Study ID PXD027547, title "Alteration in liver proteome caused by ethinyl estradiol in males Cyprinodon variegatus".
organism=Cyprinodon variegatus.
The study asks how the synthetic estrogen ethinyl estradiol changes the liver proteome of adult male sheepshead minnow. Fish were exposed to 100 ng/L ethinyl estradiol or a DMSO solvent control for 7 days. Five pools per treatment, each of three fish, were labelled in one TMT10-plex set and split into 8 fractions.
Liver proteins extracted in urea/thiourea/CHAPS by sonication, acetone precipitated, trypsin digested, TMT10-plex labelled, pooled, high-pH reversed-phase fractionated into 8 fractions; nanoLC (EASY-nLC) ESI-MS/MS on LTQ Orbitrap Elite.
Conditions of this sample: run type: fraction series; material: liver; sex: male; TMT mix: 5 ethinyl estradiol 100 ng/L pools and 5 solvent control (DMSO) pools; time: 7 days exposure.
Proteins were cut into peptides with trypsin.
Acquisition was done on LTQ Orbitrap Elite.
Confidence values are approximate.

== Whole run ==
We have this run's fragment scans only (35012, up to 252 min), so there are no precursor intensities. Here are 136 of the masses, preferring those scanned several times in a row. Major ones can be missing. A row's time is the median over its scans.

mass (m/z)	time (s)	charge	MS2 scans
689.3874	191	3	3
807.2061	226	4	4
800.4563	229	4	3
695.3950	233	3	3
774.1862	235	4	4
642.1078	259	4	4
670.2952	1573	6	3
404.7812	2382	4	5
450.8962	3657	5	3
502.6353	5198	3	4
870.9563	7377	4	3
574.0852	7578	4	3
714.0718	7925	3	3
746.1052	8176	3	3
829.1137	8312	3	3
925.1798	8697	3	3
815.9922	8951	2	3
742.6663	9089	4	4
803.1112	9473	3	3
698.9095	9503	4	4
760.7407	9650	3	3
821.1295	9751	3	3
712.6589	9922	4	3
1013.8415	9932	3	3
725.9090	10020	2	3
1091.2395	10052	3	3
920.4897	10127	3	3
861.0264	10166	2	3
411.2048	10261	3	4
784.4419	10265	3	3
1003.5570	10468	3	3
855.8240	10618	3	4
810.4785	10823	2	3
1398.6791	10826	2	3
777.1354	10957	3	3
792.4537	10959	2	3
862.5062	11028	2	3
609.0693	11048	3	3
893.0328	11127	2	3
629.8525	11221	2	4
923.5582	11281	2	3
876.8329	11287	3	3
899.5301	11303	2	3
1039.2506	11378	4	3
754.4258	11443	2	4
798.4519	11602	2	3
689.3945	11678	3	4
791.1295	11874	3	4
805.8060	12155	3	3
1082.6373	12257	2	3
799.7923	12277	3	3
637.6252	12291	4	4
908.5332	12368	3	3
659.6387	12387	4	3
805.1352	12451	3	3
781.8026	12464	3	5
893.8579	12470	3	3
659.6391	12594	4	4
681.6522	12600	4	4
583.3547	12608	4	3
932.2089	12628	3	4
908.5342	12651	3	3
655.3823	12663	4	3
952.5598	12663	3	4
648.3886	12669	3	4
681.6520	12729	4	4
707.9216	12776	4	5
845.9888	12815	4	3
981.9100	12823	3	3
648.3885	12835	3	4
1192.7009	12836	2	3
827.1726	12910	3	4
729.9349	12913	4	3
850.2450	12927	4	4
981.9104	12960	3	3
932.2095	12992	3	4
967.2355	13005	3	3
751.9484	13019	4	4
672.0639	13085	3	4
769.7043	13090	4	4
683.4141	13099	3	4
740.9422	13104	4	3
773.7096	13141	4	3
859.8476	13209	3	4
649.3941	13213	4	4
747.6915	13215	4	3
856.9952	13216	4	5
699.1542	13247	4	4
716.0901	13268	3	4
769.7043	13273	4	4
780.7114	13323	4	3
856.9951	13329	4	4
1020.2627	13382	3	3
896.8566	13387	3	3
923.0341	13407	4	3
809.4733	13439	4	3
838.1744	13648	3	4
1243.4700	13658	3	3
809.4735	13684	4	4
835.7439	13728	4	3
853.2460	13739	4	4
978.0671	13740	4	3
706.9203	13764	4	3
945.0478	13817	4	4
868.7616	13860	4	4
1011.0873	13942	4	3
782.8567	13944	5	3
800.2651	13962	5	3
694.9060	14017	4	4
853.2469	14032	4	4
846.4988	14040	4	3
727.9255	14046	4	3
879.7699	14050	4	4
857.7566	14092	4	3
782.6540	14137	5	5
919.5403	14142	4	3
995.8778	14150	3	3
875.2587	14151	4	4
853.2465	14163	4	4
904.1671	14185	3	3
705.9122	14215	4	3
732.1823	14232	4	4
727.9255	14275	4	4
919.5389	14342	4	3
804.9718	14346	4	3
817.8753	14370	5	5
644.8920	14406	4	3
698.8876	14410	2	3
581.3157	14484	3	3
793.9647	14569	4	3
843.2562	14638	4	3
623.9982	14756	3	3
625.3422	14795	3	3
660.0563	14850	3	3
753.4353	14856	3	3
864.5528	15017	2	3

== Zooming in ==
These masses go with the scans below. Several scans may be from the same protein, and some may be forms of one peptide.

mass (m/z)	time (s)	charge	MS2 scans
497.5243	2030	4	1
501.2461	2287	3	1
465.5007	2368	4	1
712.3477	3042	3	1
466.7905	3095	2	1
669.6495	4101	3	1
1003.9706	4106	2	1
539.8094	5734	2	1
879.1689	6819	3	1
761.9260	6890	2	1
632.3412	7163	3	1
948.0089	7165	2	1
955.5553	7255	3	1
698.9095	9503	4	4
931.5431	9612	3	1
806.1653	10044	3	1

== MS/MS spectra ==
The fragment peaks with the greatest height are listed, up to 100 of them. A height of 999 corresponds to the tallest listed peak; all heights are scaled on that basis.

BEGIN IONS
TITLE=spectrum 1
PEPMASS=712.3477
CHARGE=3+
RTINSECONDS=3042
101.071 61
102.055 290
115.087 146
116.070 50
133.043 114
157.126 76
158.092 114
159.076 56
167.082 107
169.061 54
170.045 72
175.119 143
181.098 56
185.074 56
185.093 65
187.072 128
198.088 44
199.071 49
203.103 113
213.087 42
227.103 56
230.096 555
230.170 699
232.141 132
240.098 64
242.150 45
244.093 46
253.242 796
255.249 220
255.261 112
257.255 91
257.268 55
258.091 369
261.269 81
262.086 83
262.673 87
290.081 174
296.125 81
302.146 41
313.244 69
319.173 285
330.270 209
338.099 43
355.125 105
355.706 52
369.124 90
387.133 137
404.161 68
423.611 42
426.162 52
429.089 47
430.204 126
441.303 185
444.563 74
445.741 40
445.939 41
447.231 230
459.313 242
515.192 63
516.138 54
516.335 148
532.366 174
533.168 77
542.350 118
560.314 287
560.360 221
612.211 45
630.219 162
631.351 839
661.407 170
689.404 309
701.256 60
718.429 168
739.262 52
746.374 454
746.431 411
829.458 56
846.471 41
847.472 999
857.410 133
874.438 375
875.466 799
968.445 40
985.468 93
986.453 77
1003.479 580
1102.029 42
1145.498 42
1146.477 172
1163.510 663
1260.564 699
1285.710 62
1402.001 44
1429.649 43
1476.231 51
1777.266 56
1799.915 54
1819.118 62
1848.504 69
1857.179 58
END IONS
Matched peaks: imm. Q (101.07); imm. E (102.06); imm. C(cam) (133.04); y1-NH3 (158.09); internal EG-CO (159.08); internal EG-H2O (169.06); y1 (175.12); internal TT-H2O (185.09); internal EG (187.07); internal TT (203.10); internal EP (227.10); internal PC[Carbamidomethyl]-CO (230.10); intact tag (230.17); y2 (232.14); internal LQ (242.15); internal QD (244.09); internal PC[Carbamidomethyl] (258.09); internal C[Carbamidomethyl]E-CO (262.09); internal C[Carbamidomethyl]E (290.08); y3-NH3 (302.15); y3 (319.17); a1 (330.27); internal EPC[Carbamidomethyl]-H2O (369.12); internal EPC[Carbamidomethyl] (387.13); y4-NH3 (430.20); b2-H2O (441.30); y4 (447.23); b2 (459.31); internal PC[Carbamidomethyl]EQ (515.19); a3 (532.37); internal C[Carbamidomethyl]EQD (533.17); b3-H2O (542.35); y5 (560.31); b3 (560.36); internal PC[Carbamidomethyl]EQD (630.22); y6 (631.35); a4 (661.41); b4 (689.40); internal PC[Carbamidomethyl]EQDA (701.26); a5 (718.43); y7 (746.37); b5 (746.43); a6 (847.47); y8-NH3 (857.41); y8 (874.44); b6 (875.47); y9-H2O (985.47); y9-NH3 (986.45); y9 (1003.48); y10-H2O (1145.50); y10-NH3 (1146.48); y10 (1163.51); y11 (1260.56)
Likeliest peptide: K[TMT6plex]TTEGEPC[Carbamidomethyl]EQDALQSGR - 95%

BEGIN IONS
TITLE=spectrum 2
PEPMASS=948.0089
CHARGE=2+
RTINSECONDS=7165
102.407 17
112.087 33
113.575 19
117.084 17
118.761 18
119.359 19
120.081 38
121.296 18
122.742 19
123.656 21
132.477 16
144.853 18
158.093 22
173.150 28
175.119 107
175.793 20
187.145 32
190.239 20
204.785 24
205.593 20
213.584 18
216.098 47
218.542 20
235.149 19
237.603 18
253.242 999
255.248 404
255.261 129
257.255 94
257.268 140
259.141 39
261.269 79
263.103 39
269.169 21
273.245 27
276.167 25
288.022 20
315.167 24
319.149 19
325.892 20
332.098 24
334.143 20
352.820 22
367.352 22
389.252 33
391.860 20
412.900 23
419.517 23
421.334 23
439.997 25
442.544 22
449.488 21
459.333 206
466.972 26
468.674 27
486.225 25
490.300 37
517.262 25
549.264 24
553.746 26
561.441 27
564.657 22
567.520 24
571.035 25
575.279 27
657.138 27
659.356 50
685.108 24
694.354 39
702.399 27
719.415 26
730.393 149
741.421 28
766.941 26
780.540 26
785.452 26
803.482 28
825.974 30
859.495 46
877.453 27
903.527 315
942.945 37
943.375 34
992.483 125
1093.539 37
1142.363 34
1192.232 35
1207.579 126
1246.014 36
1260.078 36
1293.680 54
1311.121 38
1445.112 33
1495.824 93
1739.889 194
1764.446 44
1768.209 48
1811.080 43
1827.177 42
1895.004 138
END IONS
Matched peaks: imm. R-NH3 (112.09); imm. F (120.08); y1-NH3 (158.09); y1 (175.12); y2-NH3 (259.14); y2 (276.17); internal TNV (315.17); y3 (389.25); y4 (490.30); b4 (659.36); b11-H2O++ (694.35); a5 (702.40); b5 (730.39); y7-NH3 (785.45); y13++ (825.97); b6 (877.45); y8 (903.53); b7 (992.48); b8 (1093.54); b9 (1207.58); y12 (1293.68); precursor (1895.00)
Likeliest peptide: [Acetyl]-SDK[TMT6plex]GAFDTNVVTLTR - 99%

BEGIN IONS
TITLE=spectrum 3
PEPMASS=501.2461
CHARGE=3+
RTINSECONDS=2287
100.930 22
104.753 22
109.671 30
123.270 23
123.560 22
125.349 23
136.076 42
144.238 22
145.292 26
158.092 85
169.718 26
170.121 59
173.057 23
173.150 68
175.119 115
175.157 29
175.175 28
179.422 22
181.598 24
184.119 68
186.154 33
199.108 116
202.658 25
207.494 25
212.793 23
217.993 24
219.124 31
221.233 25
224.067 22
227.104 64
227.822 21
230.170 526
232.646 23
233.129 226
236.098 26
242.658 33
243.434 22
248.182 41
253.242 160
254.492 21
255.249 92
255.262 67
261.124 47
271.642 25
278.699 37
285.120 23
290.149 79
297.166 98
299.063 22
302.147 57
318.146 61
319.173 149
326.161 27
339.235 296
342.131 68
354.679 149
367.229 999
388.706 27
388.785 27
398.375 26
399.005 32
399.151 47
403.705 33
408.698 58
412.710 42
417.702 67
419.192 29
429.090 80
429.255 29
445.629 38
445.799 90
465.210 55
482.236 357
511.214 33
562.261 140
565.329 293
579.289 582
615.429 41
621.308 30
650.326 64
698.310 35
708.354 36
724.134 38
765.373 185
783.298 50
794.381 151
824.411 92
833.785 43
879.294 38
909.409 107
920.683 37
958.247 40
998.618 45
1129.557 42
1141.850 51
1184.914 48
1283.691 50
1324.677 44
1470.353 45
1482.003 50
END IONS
Matched peaks: imm. Y (136.08); y1-NH3 (158.09); internal DG (173.06); y1 (175.12); b1++ (184.12); internal PE-CO (199.11); internal PE (227.10); intact tag (230.17); b2++ (232.65); internal PY-CO (233.13); internal PY (261.12); y5++ (290.15); b3++ (297.17); y3-NH3 (302.15); internal PYG (318.15); y3 (319.17); a1 (339.24); internal PED (342.13); b4++ (354.68); b1 (367.23); internal PEDG (399.15); b6-H2O++ (417.70); internal SAPY (419.19); y4-NH3 (465.21); y4 (482.24); y10-NH3++ (511.21); y5-NH3 (562.26); a3 (565.33); y5 (579.29); y6 (650.33); b4 (708.35); b5 (765.37); y8 (794.38); y9 (909.41)
Likeliest peptide: [TMT6plex]-HPEDGSAPYGSR - 99%

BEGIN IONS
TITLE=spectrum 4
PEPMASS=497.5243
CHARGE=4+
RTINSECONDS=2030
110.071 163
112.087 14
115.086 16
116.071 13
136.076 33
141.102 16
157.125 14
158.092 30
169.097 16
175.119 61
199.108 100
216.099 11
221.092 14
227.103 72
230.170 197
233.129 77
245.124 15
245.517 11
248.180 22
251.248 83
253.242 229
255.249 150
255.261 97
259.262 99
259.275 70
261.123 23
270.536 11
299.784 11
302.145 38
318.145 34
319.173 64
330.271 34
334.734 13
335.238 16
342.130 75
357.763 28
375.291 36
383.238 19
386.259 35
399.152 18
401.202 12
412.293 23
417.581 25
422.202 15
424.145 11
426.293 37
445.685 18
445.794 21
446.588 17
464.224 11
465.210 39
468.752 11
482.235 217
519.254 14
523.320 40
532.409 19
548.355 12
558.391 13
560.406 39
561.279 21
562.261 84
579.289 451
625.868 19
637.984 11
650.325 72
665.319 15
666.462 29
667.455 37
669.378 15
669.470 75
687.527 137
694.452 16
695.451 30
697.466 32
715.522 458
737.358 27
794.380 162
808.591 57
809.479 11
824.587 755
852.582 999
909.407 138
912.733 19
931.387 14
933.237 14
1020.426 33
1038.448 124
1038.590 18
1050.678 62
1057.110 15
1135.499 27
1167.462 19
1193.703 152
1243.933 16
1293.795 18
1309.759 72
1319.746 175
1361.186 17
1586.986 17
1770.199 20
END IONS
Against scan 3, this peptide measures about 485.35 Da heavier. The peaks in common include scan 3's y1, y3, y4, y5, y6, y8 and y9. Shifted by that mass: scan 3's b1 to 852.58 (b3 here), b4 to 1193.70 (b6 here).
Matched peaks: imm. H (110.07); imm. R-NH3 (112.09); imm. Y (136.08); internal AP-CO (141.10); y1-NH3 (158.09); internal AP (169.10); y1 (175.12); internal PE-CO (199.11); internal GSA (216.10); internal YG (221.09); internal PE (227.10); intact tag (230.17); internal PY-CO (233.13); y2-NH3 (245.12); internal PY (261.12); y3-NH3 (302.15); internal PYG (318.15); y3 (319.17); a1 (330.27); internal PED (342.13); internal PEDG (399.15); b7+++ (417.58); b8+++ (446.59); y4-H2O (464.22); y4-NH3 (465.21); y4 (482.24); y5-H2O (561.28); y5-NH3 (562.26); y5 (579.29); b7++ (625.87); y6 (650.33); b8++ (669.38); a2 (687.53); b2 (715.52); y7 (737.36); y8 (794.38); a3 (824.59); b3 (852.58); y9 (909.41); y10 (1038.45); y11 (1135.50); b6 (1193.70); b8-H2O (1319.75)
Likeliest peptide: K[TMT6plex]K[TMT6plex]HPEDGSAPYGSR - 50% / [TMT6plex]-KK[TMT6plex]HPEDGSAPYGSR - 45%

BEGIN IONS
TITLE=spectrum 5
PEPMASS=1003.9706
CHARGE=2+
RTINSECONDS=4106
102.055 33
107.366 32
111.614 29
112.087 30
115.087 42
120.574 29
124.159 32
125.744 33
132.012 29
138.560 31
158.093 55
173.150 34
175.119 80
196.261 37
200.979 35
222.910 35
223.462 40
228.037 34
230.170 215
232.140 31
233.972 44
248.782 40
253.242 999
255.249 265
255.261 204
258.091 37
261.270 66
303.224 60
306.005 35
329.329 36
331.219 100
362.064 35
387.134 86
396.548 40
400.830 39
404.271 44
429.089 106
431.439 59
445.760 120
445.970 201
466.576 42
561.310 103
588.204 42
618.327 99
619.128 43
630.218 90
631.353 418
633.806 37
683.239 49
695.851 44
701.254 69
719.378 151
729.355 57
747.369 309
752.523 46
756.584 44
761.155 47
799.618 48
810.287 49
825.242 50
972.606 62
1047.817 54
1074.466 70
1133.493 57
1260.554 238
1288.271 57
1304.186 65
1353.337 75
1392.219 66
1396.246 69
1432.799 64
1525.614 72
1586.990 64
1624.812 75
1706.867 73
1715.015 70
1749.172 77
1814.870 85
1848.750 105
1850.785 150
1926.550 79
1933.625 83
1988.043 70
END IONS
Compared with scan 1, the neutral mass is about 128.09 Da lighter. Recurring here: that scan's y1, y2, y6 and y11. Moved by the same mass: scan 1's b2 to 331.22 (b1 here), b4 to 561.31 (b3 here), b5 to 618.33 (b4 here), b6 to 747.37 (b5 here).
Matched peaks: imm. E (102.06); imm. R-NH3 (112.09); y1-NH3 (158.09); y1 (175.12); intact tag (230.17); y2 (232.14); a1 (303.22); b1 (331.22); internal EPC[Carbamidomethyl] (387.13); a2 (404.27); b3 (561.31); b4 (618.33); internal PC[Carbamidomethyl]EQD (630.22); y6 (631.35); internal PC[Carbamidomethyl]EQDA (701.25); a5 (719.38); b5-H2O (729.36); b5 (747.37); b8 (1133.49); y11 (1260.55)
Likeliest peptide: [TMT6plex]-TTEGEPC[Carbamidomethyl]EQDALQSGR - 99%

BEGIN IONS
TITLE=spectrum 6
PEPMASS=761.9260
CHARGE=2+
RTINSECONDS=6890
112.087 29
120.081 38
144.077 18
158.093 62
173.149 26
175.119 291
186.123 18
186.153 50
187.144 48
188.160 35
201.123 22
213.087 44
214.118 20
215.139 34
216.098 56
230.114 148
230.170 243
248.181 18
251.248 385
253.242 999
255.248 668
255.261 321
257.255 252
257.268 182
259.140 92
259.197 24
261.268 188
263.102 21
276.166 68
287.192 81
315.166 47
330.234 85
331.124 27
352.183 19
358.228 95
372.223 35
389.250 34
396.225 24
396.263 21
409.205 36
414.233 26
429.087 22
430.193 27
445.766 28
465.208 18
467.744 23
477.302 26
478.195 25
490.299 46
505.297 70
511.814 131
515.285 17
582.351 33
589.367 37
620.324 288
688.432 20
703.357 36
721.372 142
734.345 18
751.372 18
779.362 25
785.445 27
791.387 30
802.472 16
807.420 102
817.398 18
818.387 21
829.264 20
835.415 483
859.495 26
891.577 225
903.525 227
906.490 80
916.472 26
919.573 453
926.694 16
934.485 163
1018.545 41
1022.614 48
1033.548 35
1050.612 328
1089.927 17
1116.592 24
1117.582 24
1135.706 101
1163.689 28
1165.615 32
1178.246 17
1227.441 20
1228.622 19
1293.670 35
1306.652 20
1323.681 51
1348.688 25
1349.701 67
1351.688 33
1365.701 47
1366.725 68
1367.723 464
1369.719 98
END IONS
Relative to scan 2, the neutral mass is about 372.17 Da lighter. The peaks in common include scan 2's y1, y2, y3, y4 and y8. Shifted by that mass: scan 2's b4 to 287.19 (b1 here), b5 to 358.23 (b2 here), b6 to 505.30 (b3 here), b7 to 620.32 (b4 here), b8 to 721.37 (b5 here).
Matched peaks: imm. R-NH3 (112.09); imm. F (120.08); y1-NH3 (158.09); y1 (175.12); intact tag (230.17); y2-NH3 (259.14); a1 (259.20); y2 (276.17); b1 (287.19); internal TNV (315.17); a2 (330.23); internal DTN (331.12); b2 (358.23); y3-NH3 (372.22); y3 (389.25); internal TNVV (414.23); internal DTNV (430.19); a3 (477.30); internal FDTN (478.20); y4 (490.30); b3 (505.30); y5 (589.37); b4 (620.32); y6 (688.43); b5-H2O (703.36); b5 (721.37); y7-NH3 (785.45); y7 (802.47); a6 (807.42); b6-H2O (817.40); b6-NH3 (818.39); b6 (835.42); y8 (903.53); a7 (906.49); b7-H2O (916.47); b7 (934.49); y9 (1018.55); b8 (1033.55); b9-H2O (1116.59); b9-NH3 (1117.58); y10 (1165.62)
Likeliest peptide: [TMT6plex]-GAFDTNVVTLTR - 99%

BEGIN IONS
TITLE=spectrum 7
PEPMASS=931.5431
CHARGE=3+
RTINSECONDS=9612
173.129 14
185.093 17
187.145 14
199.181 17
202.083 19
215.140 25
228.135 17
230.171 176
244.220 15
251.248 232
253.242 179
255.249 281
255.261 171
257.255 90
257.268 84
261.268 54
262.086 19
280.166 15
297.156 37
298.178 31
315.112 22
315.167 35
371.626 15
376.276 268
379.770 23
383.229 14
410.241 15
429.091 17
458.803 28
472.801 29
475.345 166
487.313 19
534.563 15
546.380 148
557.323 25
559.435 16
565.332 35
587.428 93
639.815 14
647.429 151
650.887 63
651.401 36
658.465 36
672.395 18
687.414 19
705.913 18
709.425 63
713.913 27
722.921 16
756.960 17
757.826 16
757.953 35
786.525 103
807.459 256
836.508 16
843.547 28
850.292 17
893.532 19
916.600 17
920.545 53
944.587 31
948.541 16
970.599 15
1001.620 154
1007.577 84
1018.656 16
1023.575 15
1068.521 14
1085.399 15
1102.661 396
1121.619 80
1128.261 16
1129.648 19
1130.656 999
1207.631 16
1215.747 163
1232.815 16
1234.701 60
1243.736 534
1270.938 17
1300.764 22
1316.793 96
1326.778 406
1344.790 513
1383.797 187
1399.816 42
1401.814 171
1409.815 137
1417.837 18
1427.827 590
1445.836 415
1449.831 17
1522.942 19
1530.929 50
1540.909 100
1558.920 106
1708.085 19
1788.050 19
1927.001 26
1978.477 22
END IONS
Matched peaks: internal LT-CO (187.15); internal NS (202.08); internal LT (215.14); internal LN (228.14); intact tag (230.17); internal C[Carbamidomethyl]T (262.09); internal LNS-H2O (297.16); internal LNS (315.17); y1 (376.28); b5++ (472.80); y2 (475.35); y3 (546.38); b7-NH3++ (557.32); a1 (559.44); b1 (587.43); y4 (647.43); b2 (658.47); b3 (786.53); y5 (807.46); b12++ (836.51); b4 (843.55); b13++ (893.53); a5 (916.60); y6 (920.55); b5 (944.59); b6 (1001.62); y7 (1007.58); a7 (1102.66); y8 (1121.62); b7 (1130.66); a8 (1215.75); y9 (1234.70); b8 (1243.74); a9 (1316.79); b9-H2O (1326.78); b9 (1344.79); a10 (1417.84); b10-H2O (1427.83); b10 (1445.84); a11 (1530.93); b11-H2O (1540.91); b11 (1558.92)
Likeliest peptide: [TMT6plex]-K[TMT6plex]AQGTGELTTLLNSIC[Carbamidomethyl]TAVK[TMT6plex] - 99%

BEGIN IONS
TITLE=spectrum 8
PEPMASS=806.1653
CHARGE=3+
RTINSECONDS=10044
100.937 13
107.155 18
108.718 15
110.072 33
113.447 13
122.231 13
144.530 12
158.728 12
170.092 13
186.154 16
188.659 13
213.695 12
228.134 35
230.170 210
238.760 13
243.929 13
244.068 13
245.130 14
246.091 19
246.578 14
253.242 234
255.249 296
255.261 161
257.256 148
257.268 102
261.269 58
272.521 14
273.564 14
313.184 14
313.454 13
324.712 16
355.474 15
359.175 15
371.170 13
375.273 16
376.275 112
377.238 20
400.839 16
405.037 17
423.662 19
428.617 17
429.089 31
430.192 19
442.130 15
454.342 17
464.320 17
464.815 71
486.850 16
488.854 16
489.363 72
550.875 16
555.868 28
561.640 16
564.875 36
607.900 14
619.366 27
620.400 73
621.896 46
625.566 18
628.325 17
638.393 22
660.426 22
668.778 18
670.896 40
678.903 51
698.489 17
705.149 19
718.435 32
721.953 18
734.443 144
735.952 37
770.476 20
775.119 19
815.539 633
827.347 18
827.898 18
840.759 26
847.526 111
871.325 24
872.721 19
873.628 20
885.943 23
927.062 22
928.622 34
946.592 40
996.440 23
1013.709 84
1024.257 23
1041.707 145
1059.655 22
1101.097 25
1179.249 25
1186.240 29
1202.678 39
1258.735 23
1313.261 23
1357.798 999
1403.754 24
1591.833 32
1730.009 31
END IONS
Matched peaks: internal IN (228.13); intact tag (230.17); internal MI (245.13); internal NM (246.09); internal INM (359.18); y1 (376.28); internal LSND (430.19); b4++ (464.82); y2 (489.36); b6-H2O++ (555.87); b6++ (564.88); y3 (620.40); b7++ (621.90); b8-NH3++ (670.90); y4 (734.44); b9++ (735.95); b3 (815.54); y5 (847.53); b4 (928.62); y6 (946.59); a5 (1013.71); b5 (1041.71); b8 (1357.80)
Likeliest peptide: [TMT6plex]-K[TMT6plex]LDILSNDLVINMIK[TMT6plex] - 90% / [TMT6plex]-K[TMT6plex]LDILSNDLVINMLK[TMT6plex] - 10%

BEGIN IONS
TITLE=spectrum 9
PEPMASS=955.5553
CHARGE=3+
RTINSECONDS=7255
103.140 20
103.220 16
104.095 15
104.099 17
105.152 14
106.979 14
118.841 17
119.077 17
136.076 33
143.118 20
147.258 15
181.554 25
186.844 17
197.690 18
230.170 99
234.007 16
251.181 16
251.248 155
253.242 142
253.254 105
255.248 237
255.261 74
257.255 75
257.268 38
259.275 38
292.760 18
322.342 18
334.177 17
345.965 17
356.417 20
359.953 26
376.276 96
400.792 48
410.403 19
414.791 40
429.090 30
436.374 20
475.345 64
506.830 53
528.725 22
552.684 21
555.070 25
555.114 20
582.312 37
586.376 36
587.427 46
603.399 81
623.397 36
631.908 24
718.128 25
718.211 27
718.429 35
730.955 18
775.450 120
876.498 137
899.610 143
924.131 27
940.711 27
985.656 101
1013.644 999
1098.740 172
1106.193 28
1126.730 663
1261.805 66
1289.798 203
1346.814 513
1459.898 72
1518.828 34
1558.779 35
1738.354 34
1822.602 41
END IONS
Matched peaks: imm. Y (136.08); intact tag (230.17); internal LYG (334.18); y1 (376.28); b4++ (414.79); y2 (475.35); y3-NH3 (586.38); b1 (587.43); y3 (603.40); y4 (718.43); y5 (775.45); y6 (876.50); b5 (899.61); a6 (985.66); b6 (1013.64); a7 (1098.74); b7 (1126.73); a8 (1261.81); b8 (1289.80); b9 (1346.81); b10 (1459.90); y13 (1518.83)
Likeliest peptide: [TMT6plex]-K[TMT6plex]AGIANLYGIAGSTNVTGDQVK[TMT6plex] - 99%

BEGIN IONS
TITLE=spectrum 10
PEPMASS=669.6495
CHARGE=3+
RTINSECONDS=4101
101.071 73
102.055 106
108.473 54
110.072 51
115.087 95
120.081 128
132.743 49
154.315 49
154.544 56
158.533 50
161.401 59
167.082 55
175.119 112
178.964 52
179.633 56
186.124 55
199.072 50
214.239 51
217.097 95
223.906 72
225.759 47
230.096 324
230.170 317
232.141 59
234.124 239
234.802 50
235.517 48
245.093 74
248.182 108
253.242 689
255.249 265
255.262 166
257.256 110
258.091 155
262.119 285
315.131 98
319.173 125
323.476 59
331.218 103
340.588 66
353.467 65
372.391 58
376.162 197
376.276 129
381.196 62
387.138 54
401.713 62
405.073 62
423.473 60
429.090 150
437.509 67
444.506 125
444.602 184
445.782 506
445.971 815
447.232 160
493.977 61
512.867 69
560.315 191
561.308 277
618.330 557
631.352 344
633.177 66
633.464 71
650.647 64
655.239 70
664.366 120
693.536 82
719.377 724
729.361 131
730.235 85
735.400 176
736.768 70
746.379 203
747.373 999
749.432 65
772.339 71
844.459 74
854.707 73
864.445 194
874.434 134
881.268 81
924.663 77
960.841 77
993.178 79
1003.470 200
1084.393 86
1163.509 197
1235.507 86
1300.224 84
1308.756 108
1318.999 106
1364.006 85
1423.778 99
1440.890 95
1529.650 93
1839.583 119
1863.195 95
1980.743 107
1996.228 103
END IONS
The same neutral mass as scan 5, at another charge and at about the same time. The peaks in common include that scan's b1, b3, b4, b5, y1, y2 and y6.
Matched peaks: imm. Q (101.07); imm. E (102.06); y1 (175.12); intact tag (230.17); y2 (232.14); internal QDA (315.13); y3 (319.17); b1 (331.22); y4 (447.23); y5 (560.32); b3 (561.31); b4 (618.33); y6 (631.35); a5 (719.38); b5-H2O (729.36); y7 (746.38); b5 (747.37); y8 (874.43); y10 (1163.51)
Likeliest peptide: [TMT6plex]-TTEGEPC[Carbamidomethyl]EQDALQSGR - 99%

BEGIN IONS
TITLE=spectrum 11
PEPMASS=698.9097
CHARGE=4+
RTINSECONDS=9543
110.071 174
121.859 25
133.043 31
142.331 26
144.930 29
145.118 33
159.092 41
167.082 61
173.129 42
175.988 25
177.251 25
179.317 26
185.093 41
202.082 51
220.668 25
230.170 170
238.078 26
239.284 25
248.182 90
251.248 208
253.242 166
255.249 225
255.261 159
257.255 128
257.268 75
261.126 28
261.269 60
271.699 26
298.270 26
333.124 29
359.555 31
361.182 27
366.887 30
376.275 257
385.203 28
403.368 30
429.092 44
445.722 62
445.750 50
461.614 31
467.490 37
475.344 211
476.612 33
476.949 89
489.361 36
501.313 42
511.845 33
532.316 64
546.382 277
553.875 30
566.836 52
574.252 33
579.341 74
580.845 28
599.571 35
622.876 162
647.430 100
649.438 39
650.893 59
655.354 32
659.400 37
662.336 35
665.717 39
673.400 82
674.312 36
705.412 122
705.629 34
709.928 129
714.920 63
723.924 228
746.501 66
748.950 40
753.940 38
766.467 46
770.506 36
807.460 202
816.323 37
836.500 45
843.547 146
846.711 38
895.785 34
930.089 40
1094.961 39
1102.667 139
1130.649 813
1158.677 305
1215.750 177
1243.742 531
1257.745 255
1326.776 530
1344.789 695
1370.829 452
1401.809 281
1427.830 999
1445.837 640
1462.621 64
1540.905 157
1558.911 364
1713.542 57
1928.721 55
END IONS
Same neutral mass as scan 7, at another charge. Shared peaks include scan 7's b10, b11, b12++, y1, y2, y3, y4 and y5.
Matched peaks: imm. C(cam) (133.04); internal NS (202.08); intact tag (230.17); internal C[Carbamidomethyl]TA (333.12); y1 (376.28); y2 (475.34); b6++ (501.31); y3 (546.38); y4 (647.43); y5 (807.46); b12++ (836.50); b4 (843.55); a7 (1102.67); b7 (1130.65); a8 (1215.75); b8 (1243.74); b9-H2O (1326.78); b9 (1344.79); b10-H2O (1427.83); b10 (1445.84); b11-H2O (1540.91); b11 (1558.91)
Likeliest peptide: [TMT6plex]-K[TMT6plex]AQGTGELTTLLNSIC[Carbamidomethyl]TAVK[TMT6plex] - 99%

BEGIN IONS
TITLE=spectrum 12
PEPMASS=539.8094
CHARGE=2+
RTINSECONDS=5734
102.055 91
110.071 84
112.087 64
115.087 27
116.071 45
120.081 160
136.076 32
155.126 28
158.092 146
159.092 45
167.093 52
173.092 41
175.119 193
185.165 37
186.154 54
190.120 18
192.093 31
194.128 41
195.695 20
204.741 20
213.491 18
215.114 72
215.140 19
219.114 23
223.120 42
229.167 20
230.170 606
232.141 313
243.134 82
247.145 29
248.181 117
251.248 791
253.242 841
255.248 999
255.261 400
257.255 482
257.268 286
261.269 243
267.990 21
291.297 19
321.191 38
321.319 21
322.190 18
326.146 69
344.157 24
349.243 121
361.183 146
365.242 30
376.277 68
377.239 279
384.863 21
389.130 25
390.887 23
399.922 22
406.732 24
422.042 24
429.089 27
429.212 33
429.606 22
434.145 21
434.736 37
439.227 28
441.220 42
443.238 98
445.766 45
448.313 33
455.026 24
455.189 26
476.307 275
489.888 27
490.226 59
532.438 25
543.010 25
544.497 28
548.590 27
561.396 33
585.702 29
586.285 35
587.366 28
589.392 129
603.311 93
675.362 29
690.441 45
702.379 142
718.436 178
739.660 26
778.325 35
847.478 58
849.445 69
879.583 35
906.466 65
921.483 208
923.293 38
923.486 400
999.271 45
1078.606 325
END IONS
Matched peaks: imm. E (102.06); imm. R-NH3 (112.09); imm. F (120.08); y1-NH3 (158.09); y1 (175.12); y2-NH3 (215.11); intact tag (230.17); y2 (232.14); y3-NH3 (344.16); a1 (349.24); y3 (361.18); b1 (377.24); a2 (448.31); b2 (476.31); y4 (490.23); a3 (561.40); y5-NH3 (586.29); b3 (589.39); y5 (603.31); a4 (690.44); y6 (702.38); b4 (718.44); b5 (847.48); precursor (1078.61)
Likeliest peptide: [TMT6plex]-FVLEEGR - 99%

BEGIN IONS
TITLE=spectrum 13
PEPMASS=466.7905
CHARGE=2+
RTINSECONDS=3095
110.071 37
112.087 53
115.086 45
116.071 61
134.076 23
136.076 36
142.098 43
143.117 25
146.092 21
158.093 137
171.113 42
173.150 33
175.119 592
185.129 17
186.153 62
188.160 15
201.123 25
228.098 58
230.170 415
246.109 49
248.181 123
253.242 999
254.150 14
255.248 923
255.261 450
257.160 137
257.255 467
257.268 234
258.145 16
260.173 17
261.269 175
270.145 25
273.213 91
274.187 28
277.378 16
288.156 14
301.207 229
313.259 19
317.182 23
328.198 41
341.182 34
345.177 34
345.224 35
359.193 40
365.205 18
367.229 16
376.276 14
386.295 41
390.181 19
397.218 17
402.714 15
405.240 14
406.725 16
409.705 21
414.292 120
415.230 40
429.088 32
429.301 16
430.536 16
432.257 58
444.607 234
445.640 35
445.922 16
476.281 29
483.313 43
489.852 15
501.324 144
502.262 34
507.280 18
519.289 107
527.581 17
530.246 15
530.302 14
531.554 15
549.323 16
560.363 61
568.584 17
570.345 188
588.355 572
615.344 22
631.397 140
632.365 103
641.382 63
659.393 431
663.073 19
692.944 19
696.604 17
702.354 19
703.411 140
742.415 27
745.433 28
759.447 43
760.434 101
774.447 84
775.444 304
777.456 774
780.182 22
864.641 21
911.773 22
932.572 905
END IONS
Matched peaks: imm. R-NH3 (112.09); y1-NH3 (158.09); y1 (175.12); internal SSA-H2O (228.10); intact tag (230.17); internal SSA (246.11); y2-NH3 (257.16); internal SAV (258.15); internal ISS-H2O (270.15); a1 (273.21); y2 (274.19); internal ISS (288.16); b1 (301.21); y3-NH3 (328.20); internal SSAV (345.18); y3 (345.22); internal ISSA (359.19); a2 (386.30); b2 (414.29); y4-NH3 (415.23); y4 (432.26); b3-H2O (483.31); b3 (501.32); y5-NH3 (502.26); y5 (519.29); a4 (560.36); b4-H2O (570.35); b4 (588.36); y6-NH3 (615.34); a5 (631.40); b5-H2O (641.38); b5 (659.39); precursor (932.57)
Likeliest peptide: [TMT6plex]-AISSAVR - 99%

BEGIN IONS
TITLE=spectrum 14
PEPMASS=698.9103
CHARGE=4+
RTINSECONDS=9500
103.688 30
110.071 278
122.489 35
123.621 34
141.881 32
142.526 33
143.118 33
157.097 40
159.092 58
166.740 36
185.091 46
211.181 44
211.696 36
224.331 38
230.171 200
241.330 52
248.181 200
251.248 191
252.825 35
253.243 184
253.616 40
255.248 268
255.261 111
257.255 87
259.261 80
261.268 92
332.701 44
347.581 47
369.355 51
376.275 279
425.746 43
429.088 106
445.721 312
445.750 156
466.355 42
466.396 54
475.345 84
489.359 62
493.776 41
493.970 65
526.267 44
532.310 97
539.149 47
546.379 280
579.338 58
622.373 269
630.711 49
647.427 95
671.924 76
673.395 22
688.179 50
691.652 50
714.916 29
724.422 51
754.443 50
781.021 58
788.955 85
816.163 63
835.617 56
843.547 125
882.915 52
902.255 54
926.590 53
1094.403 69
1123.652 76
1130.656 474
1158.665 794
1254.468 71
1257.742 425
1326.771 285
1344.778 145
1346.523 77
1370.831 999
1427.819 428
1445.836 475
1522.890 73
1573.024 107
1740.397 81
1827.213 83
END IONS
The same precursor as scan 11. Shared peaks include that scan's b4, b7, b9, b10, y1, y2, y3 and y4.
Matched peaks: intact tag (230.17); y1 (376.28); y2 (475.35); y3 (546.38); b8++ (622.37); y4 (647.43); b4 (843.55); b5-H2O (926.59); b7 (1130.66); b9-H2O (1326.77); b9 (1344.78); b10-H2O (1427.82); b10 (1445.84)
Likeliest peptide: [TMT6plex]-K[TMT6plex]AQGTGELTTLLNSIC[Carbamidomethyl]TAVK[TMT6plex] - 90%

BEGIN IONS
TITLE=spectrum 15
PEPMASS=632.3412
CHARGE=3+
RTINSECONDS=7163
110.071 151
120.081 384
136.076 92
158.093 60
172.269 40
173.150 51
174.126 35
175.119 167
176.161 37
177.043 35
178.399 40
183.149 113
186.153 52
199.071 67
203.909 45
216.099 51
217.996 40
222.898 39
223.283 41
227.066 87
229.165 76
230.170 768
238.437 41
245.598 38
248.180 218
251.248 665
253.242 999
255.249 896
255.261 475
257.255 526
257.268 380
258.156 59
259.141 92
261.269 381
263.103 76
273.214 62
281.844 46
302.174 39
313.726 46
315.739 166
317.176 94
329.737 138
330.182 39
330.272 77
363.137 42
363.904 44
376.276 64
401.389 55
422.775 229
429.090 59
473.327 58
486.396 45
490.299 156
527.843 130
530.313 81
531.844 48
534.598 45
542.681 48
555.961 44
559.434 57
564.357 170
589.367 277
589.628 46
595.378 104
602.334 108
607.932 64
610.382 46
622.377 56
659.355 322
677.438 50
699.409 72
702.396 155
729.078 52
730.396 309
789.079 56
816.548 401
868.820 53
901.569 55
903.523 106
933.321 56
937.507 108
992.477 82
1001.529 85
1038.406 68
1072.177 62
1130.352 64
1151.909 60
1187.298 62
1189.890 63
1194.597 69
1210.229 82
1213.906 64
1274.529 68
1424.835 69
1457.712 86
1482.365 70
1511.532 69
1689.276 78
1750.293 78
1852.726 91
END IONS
The same neutral mass as scan 2, in a different charge state and at about the same time. The peaks in common include scan 2's b4, b5, y1, y4 and y8.
Matched peaks: imm. F (120.08); y1-NH3 (158.09); y1 (175.12); b2-H2O (227.07); intact tag (230.17); y2-H2O (258.16); y2-NH3 (259.14); b4++ (330.18); y4 (490.30); y5 (589.37); b3 (602.33); b4 (659.36); a5 (702.40); b5 (730.40); y8 (903.52); y9-NH3 (1001.53)
Likeliest peptide: [Acetyl]-SDK[TMT6plex]GAFDTNVVTLTR - 99%

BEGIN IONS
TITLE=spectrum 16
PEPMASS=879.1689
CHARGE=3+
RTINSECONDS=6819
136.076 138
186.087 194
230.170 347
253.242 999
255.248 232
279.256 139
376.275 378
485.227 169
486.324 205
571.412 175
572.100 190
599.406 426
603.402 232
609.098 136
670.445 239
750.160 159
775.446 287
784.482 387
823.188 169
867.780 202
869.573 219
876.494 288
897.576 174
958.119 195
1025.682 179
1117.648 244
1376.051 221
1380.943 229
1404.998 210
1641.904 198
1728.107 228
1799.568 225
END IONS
Compared with scan 9, the neutral mass is about 229.16 Da lighter. Recurring here: that scan's y1, y3, y5 and y6. Shifted by that mass: scan 9's b5 to 670.45, b6 to 784.48, b7 to 897.58, b9 to 1117.65.
Matched peaks: imm. Y (136.08); intact tag (230.17); y1 (376.28); b3 (486.32); a4 (571.41); b4 (599.41); y3 (603.40); b5 (670.45); y5 (775.45); b6 (784.48); a7 (869.57); y6 (876.49); b7 (897.58); b9 (1117.65)
Likeliest peptide: K[TMT6plex]AGIANLYGIAGSTNVTGDQVK[TMT6plex] - 90%

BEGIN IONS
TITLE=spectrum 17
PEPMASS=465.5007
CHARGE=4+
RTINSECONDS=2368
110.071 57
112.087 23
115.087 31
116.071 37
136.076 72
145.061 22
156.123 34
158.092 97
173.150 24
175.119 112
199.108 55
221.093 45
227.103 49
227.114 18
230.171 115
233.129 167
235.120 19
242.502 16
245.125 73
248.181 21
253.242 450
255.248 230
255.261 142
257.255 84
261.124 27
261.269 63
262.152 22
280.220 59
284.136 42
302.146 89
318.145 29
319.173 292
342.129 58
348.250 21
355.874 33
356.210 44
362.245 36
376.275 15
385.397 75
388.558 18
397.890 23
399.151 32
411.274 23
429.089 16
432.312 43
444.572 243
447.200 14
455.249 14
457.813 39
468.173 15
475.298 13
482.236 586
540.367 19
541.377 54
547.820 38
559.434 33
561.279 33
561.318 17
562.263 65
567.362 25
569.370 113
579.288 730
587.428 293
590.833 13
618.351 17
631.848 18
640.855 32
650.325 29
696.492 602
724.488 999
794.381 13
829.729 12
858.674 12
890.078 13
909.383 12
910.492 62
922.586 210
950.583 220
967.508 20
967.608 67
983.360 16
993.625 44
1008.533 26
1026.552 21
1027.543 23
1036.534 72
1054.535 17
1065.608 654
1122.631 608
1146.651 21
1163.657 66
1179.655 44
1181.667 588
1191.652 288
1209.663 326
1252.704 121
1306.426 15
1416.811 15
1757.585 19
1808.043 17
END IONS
Relative to scan 3, the neutral mass is about 357.26 Da heavier. The peaks in common include scan 3's y1, y3, y4, y5, y6 and y8. Moved by the same mass, divided by the ion's charge: that scan's b1 to 724.49 (b2 here), b2++ to 411.27 (b3++ here), b4 to 1065.61 (b5 here), b5 to 1122.63 (b6 here).
Matched peaks: imm. H (110.07); imm. R-NH3 (112.09); imm. Y (136.08); internal GS (145.06); y1-NH3 (158.09); y1 (175.12); internal PE-CO (199.11); internal YG (221.09); internal PE (227.10); intact tag (230.17); internal PY-CO (233.13); internal HP (235.12); y2-NH3 (245.13); internal PY (261.12); y2 (262.15); y3-NH3 (302.15); internal PYG (318.15); y3 (319.17); internal PED (342.13); b5+++ (355.87); internal PEDG (399.15); b3++ (411.27); y4 (482.24); a1 (559.43); y5-H2O (561.28); y5-NH3 (562.26); y5 (579.29); b1 (587.43); b8-H2O++ (631.85); b8++ (640.86); y6 (650.33); a2 (696.49); b2 (724.49); y8 (794.38); a4 (922.59); b4 (950.58); b5 (1065.61); b6 (1122.63); a7 (1181.67); b7-H2O (1191.65); b7 (1209.66)
Likeliest peptide: [TMT6plex]-K[TMT6plex]HPEDGSAPYGSR - 99%

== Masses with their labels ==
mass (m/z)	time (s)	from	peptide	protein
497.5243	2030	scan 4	K[TMT6plex]K[TMT6plex]HPEDGSAPYGSR (site uncertain)	Fructose-1,6-bisphosphatase 1 (A0A3Q2C6C7)
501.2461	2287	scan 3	[TMT6plex]-HPEDGSAPYGSR	Fructose-1,6-bisphosphatase 1 (A0A3Q2C6C7)
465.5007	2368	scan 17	[TMT6plex]-K[TMT6plex]HPEDGSAPYGSR	Fructose-1,6-bisphosphatase 1 (A0A3Q2C6C7)
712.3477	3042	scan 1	K[TMT6plex]TTEGEPC[Carbamidomethyl]EQDALQSGR	Fructose-1,6-bisphosphatase 1 (A0A3Q2C6C7)
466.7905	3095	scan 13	[TMT6plex]-AISSAVR	Fructose-1,6-bisphosphatase 1 (A0A3Q2C6C7)
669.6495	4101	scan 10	[TMT6plex]-TTEGEPC[Carbamidomethyl]EQDALQSGR	Fructose-1,6-bisphosphatase 1 (A0A3Q2C6C7)
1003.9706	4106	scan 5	[TMT6plex]-TTEGEPC[Carbamidomethyl]EQDALQSGR	Fructose-1,6-bisphosphatase 1 (A0A3Q2C6C7)
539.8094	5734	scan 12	[TMT6plex]-FVLEEGR	Fructose-1,6-bisphosphatase 1 (A0A3Q2C6C7)
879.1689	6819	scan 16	K[TMT6plex]AGIANLYGIAGSTNVTGDQVK[TMT6plex]	Fructose-1,6-bisphosphatase 1 (A0A3Q2C6C7)
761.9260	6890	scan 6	[TMT6plex]-GAFDTNVVTLTR	Fructose-1,6-bisphosphatase 1 (A0A3Q2C6C7)
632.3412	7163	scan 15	[Acetyl]-SDK[TMT6plex]GAFDTNVVTLTR	Fructose-1,6-bisphosphatase 1 (A0A3Q2C6C7)
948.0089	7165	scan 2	[Acetyl]-SDK[TMT6plex]GAFDTNVVTLTR	Fructose-1,6-bisphosphatase 1 (A0A3Q2C6C7)
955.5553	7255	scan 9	[TMT6plex]-K[TMT6plex]AGIANLYGIAGSTNVTGDQVK[TMT6plex]	Fructose-1,6-bisphosphatase 1 (A0A3Q2C6C7)
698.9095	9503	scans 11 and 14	[TMT6plex]-K[TMT6plex]AQGTGELTTLLNSIC[Carbamidomethyl]TAVK[TMT6plex]	Fructose-1,6-bisphosphatase 1 (A0A3Q2C6C7)
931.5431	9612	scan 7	[TMT6plex]-K[TMT6plex]AQGTGELTTLLNSIC[Carbamidomethyl]TAVK[TMT6plex]	Fructose-1,6-bisphosphatase 1 (A0A3Q2C6C7)
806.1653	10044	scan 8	[TMT6plex]-K[TMT6plex]LDILSNDLVINMIK[TMT6plex]	Fructose-1,6-bisphosphatase 1 (A0A3Q2C6C7)

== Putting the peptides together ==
- Scans 1, 2, 3, 4, 5, 6, 7, 8, 9, 10, 11, 12, 13, 14, 15, 16 and 17: 12 peptides of Fructose-1,6-bisphosphatase 1 (A0A3Q2C6C7). These scans cover residues 25-110, 165-181 and 254-267 of its 360 residues.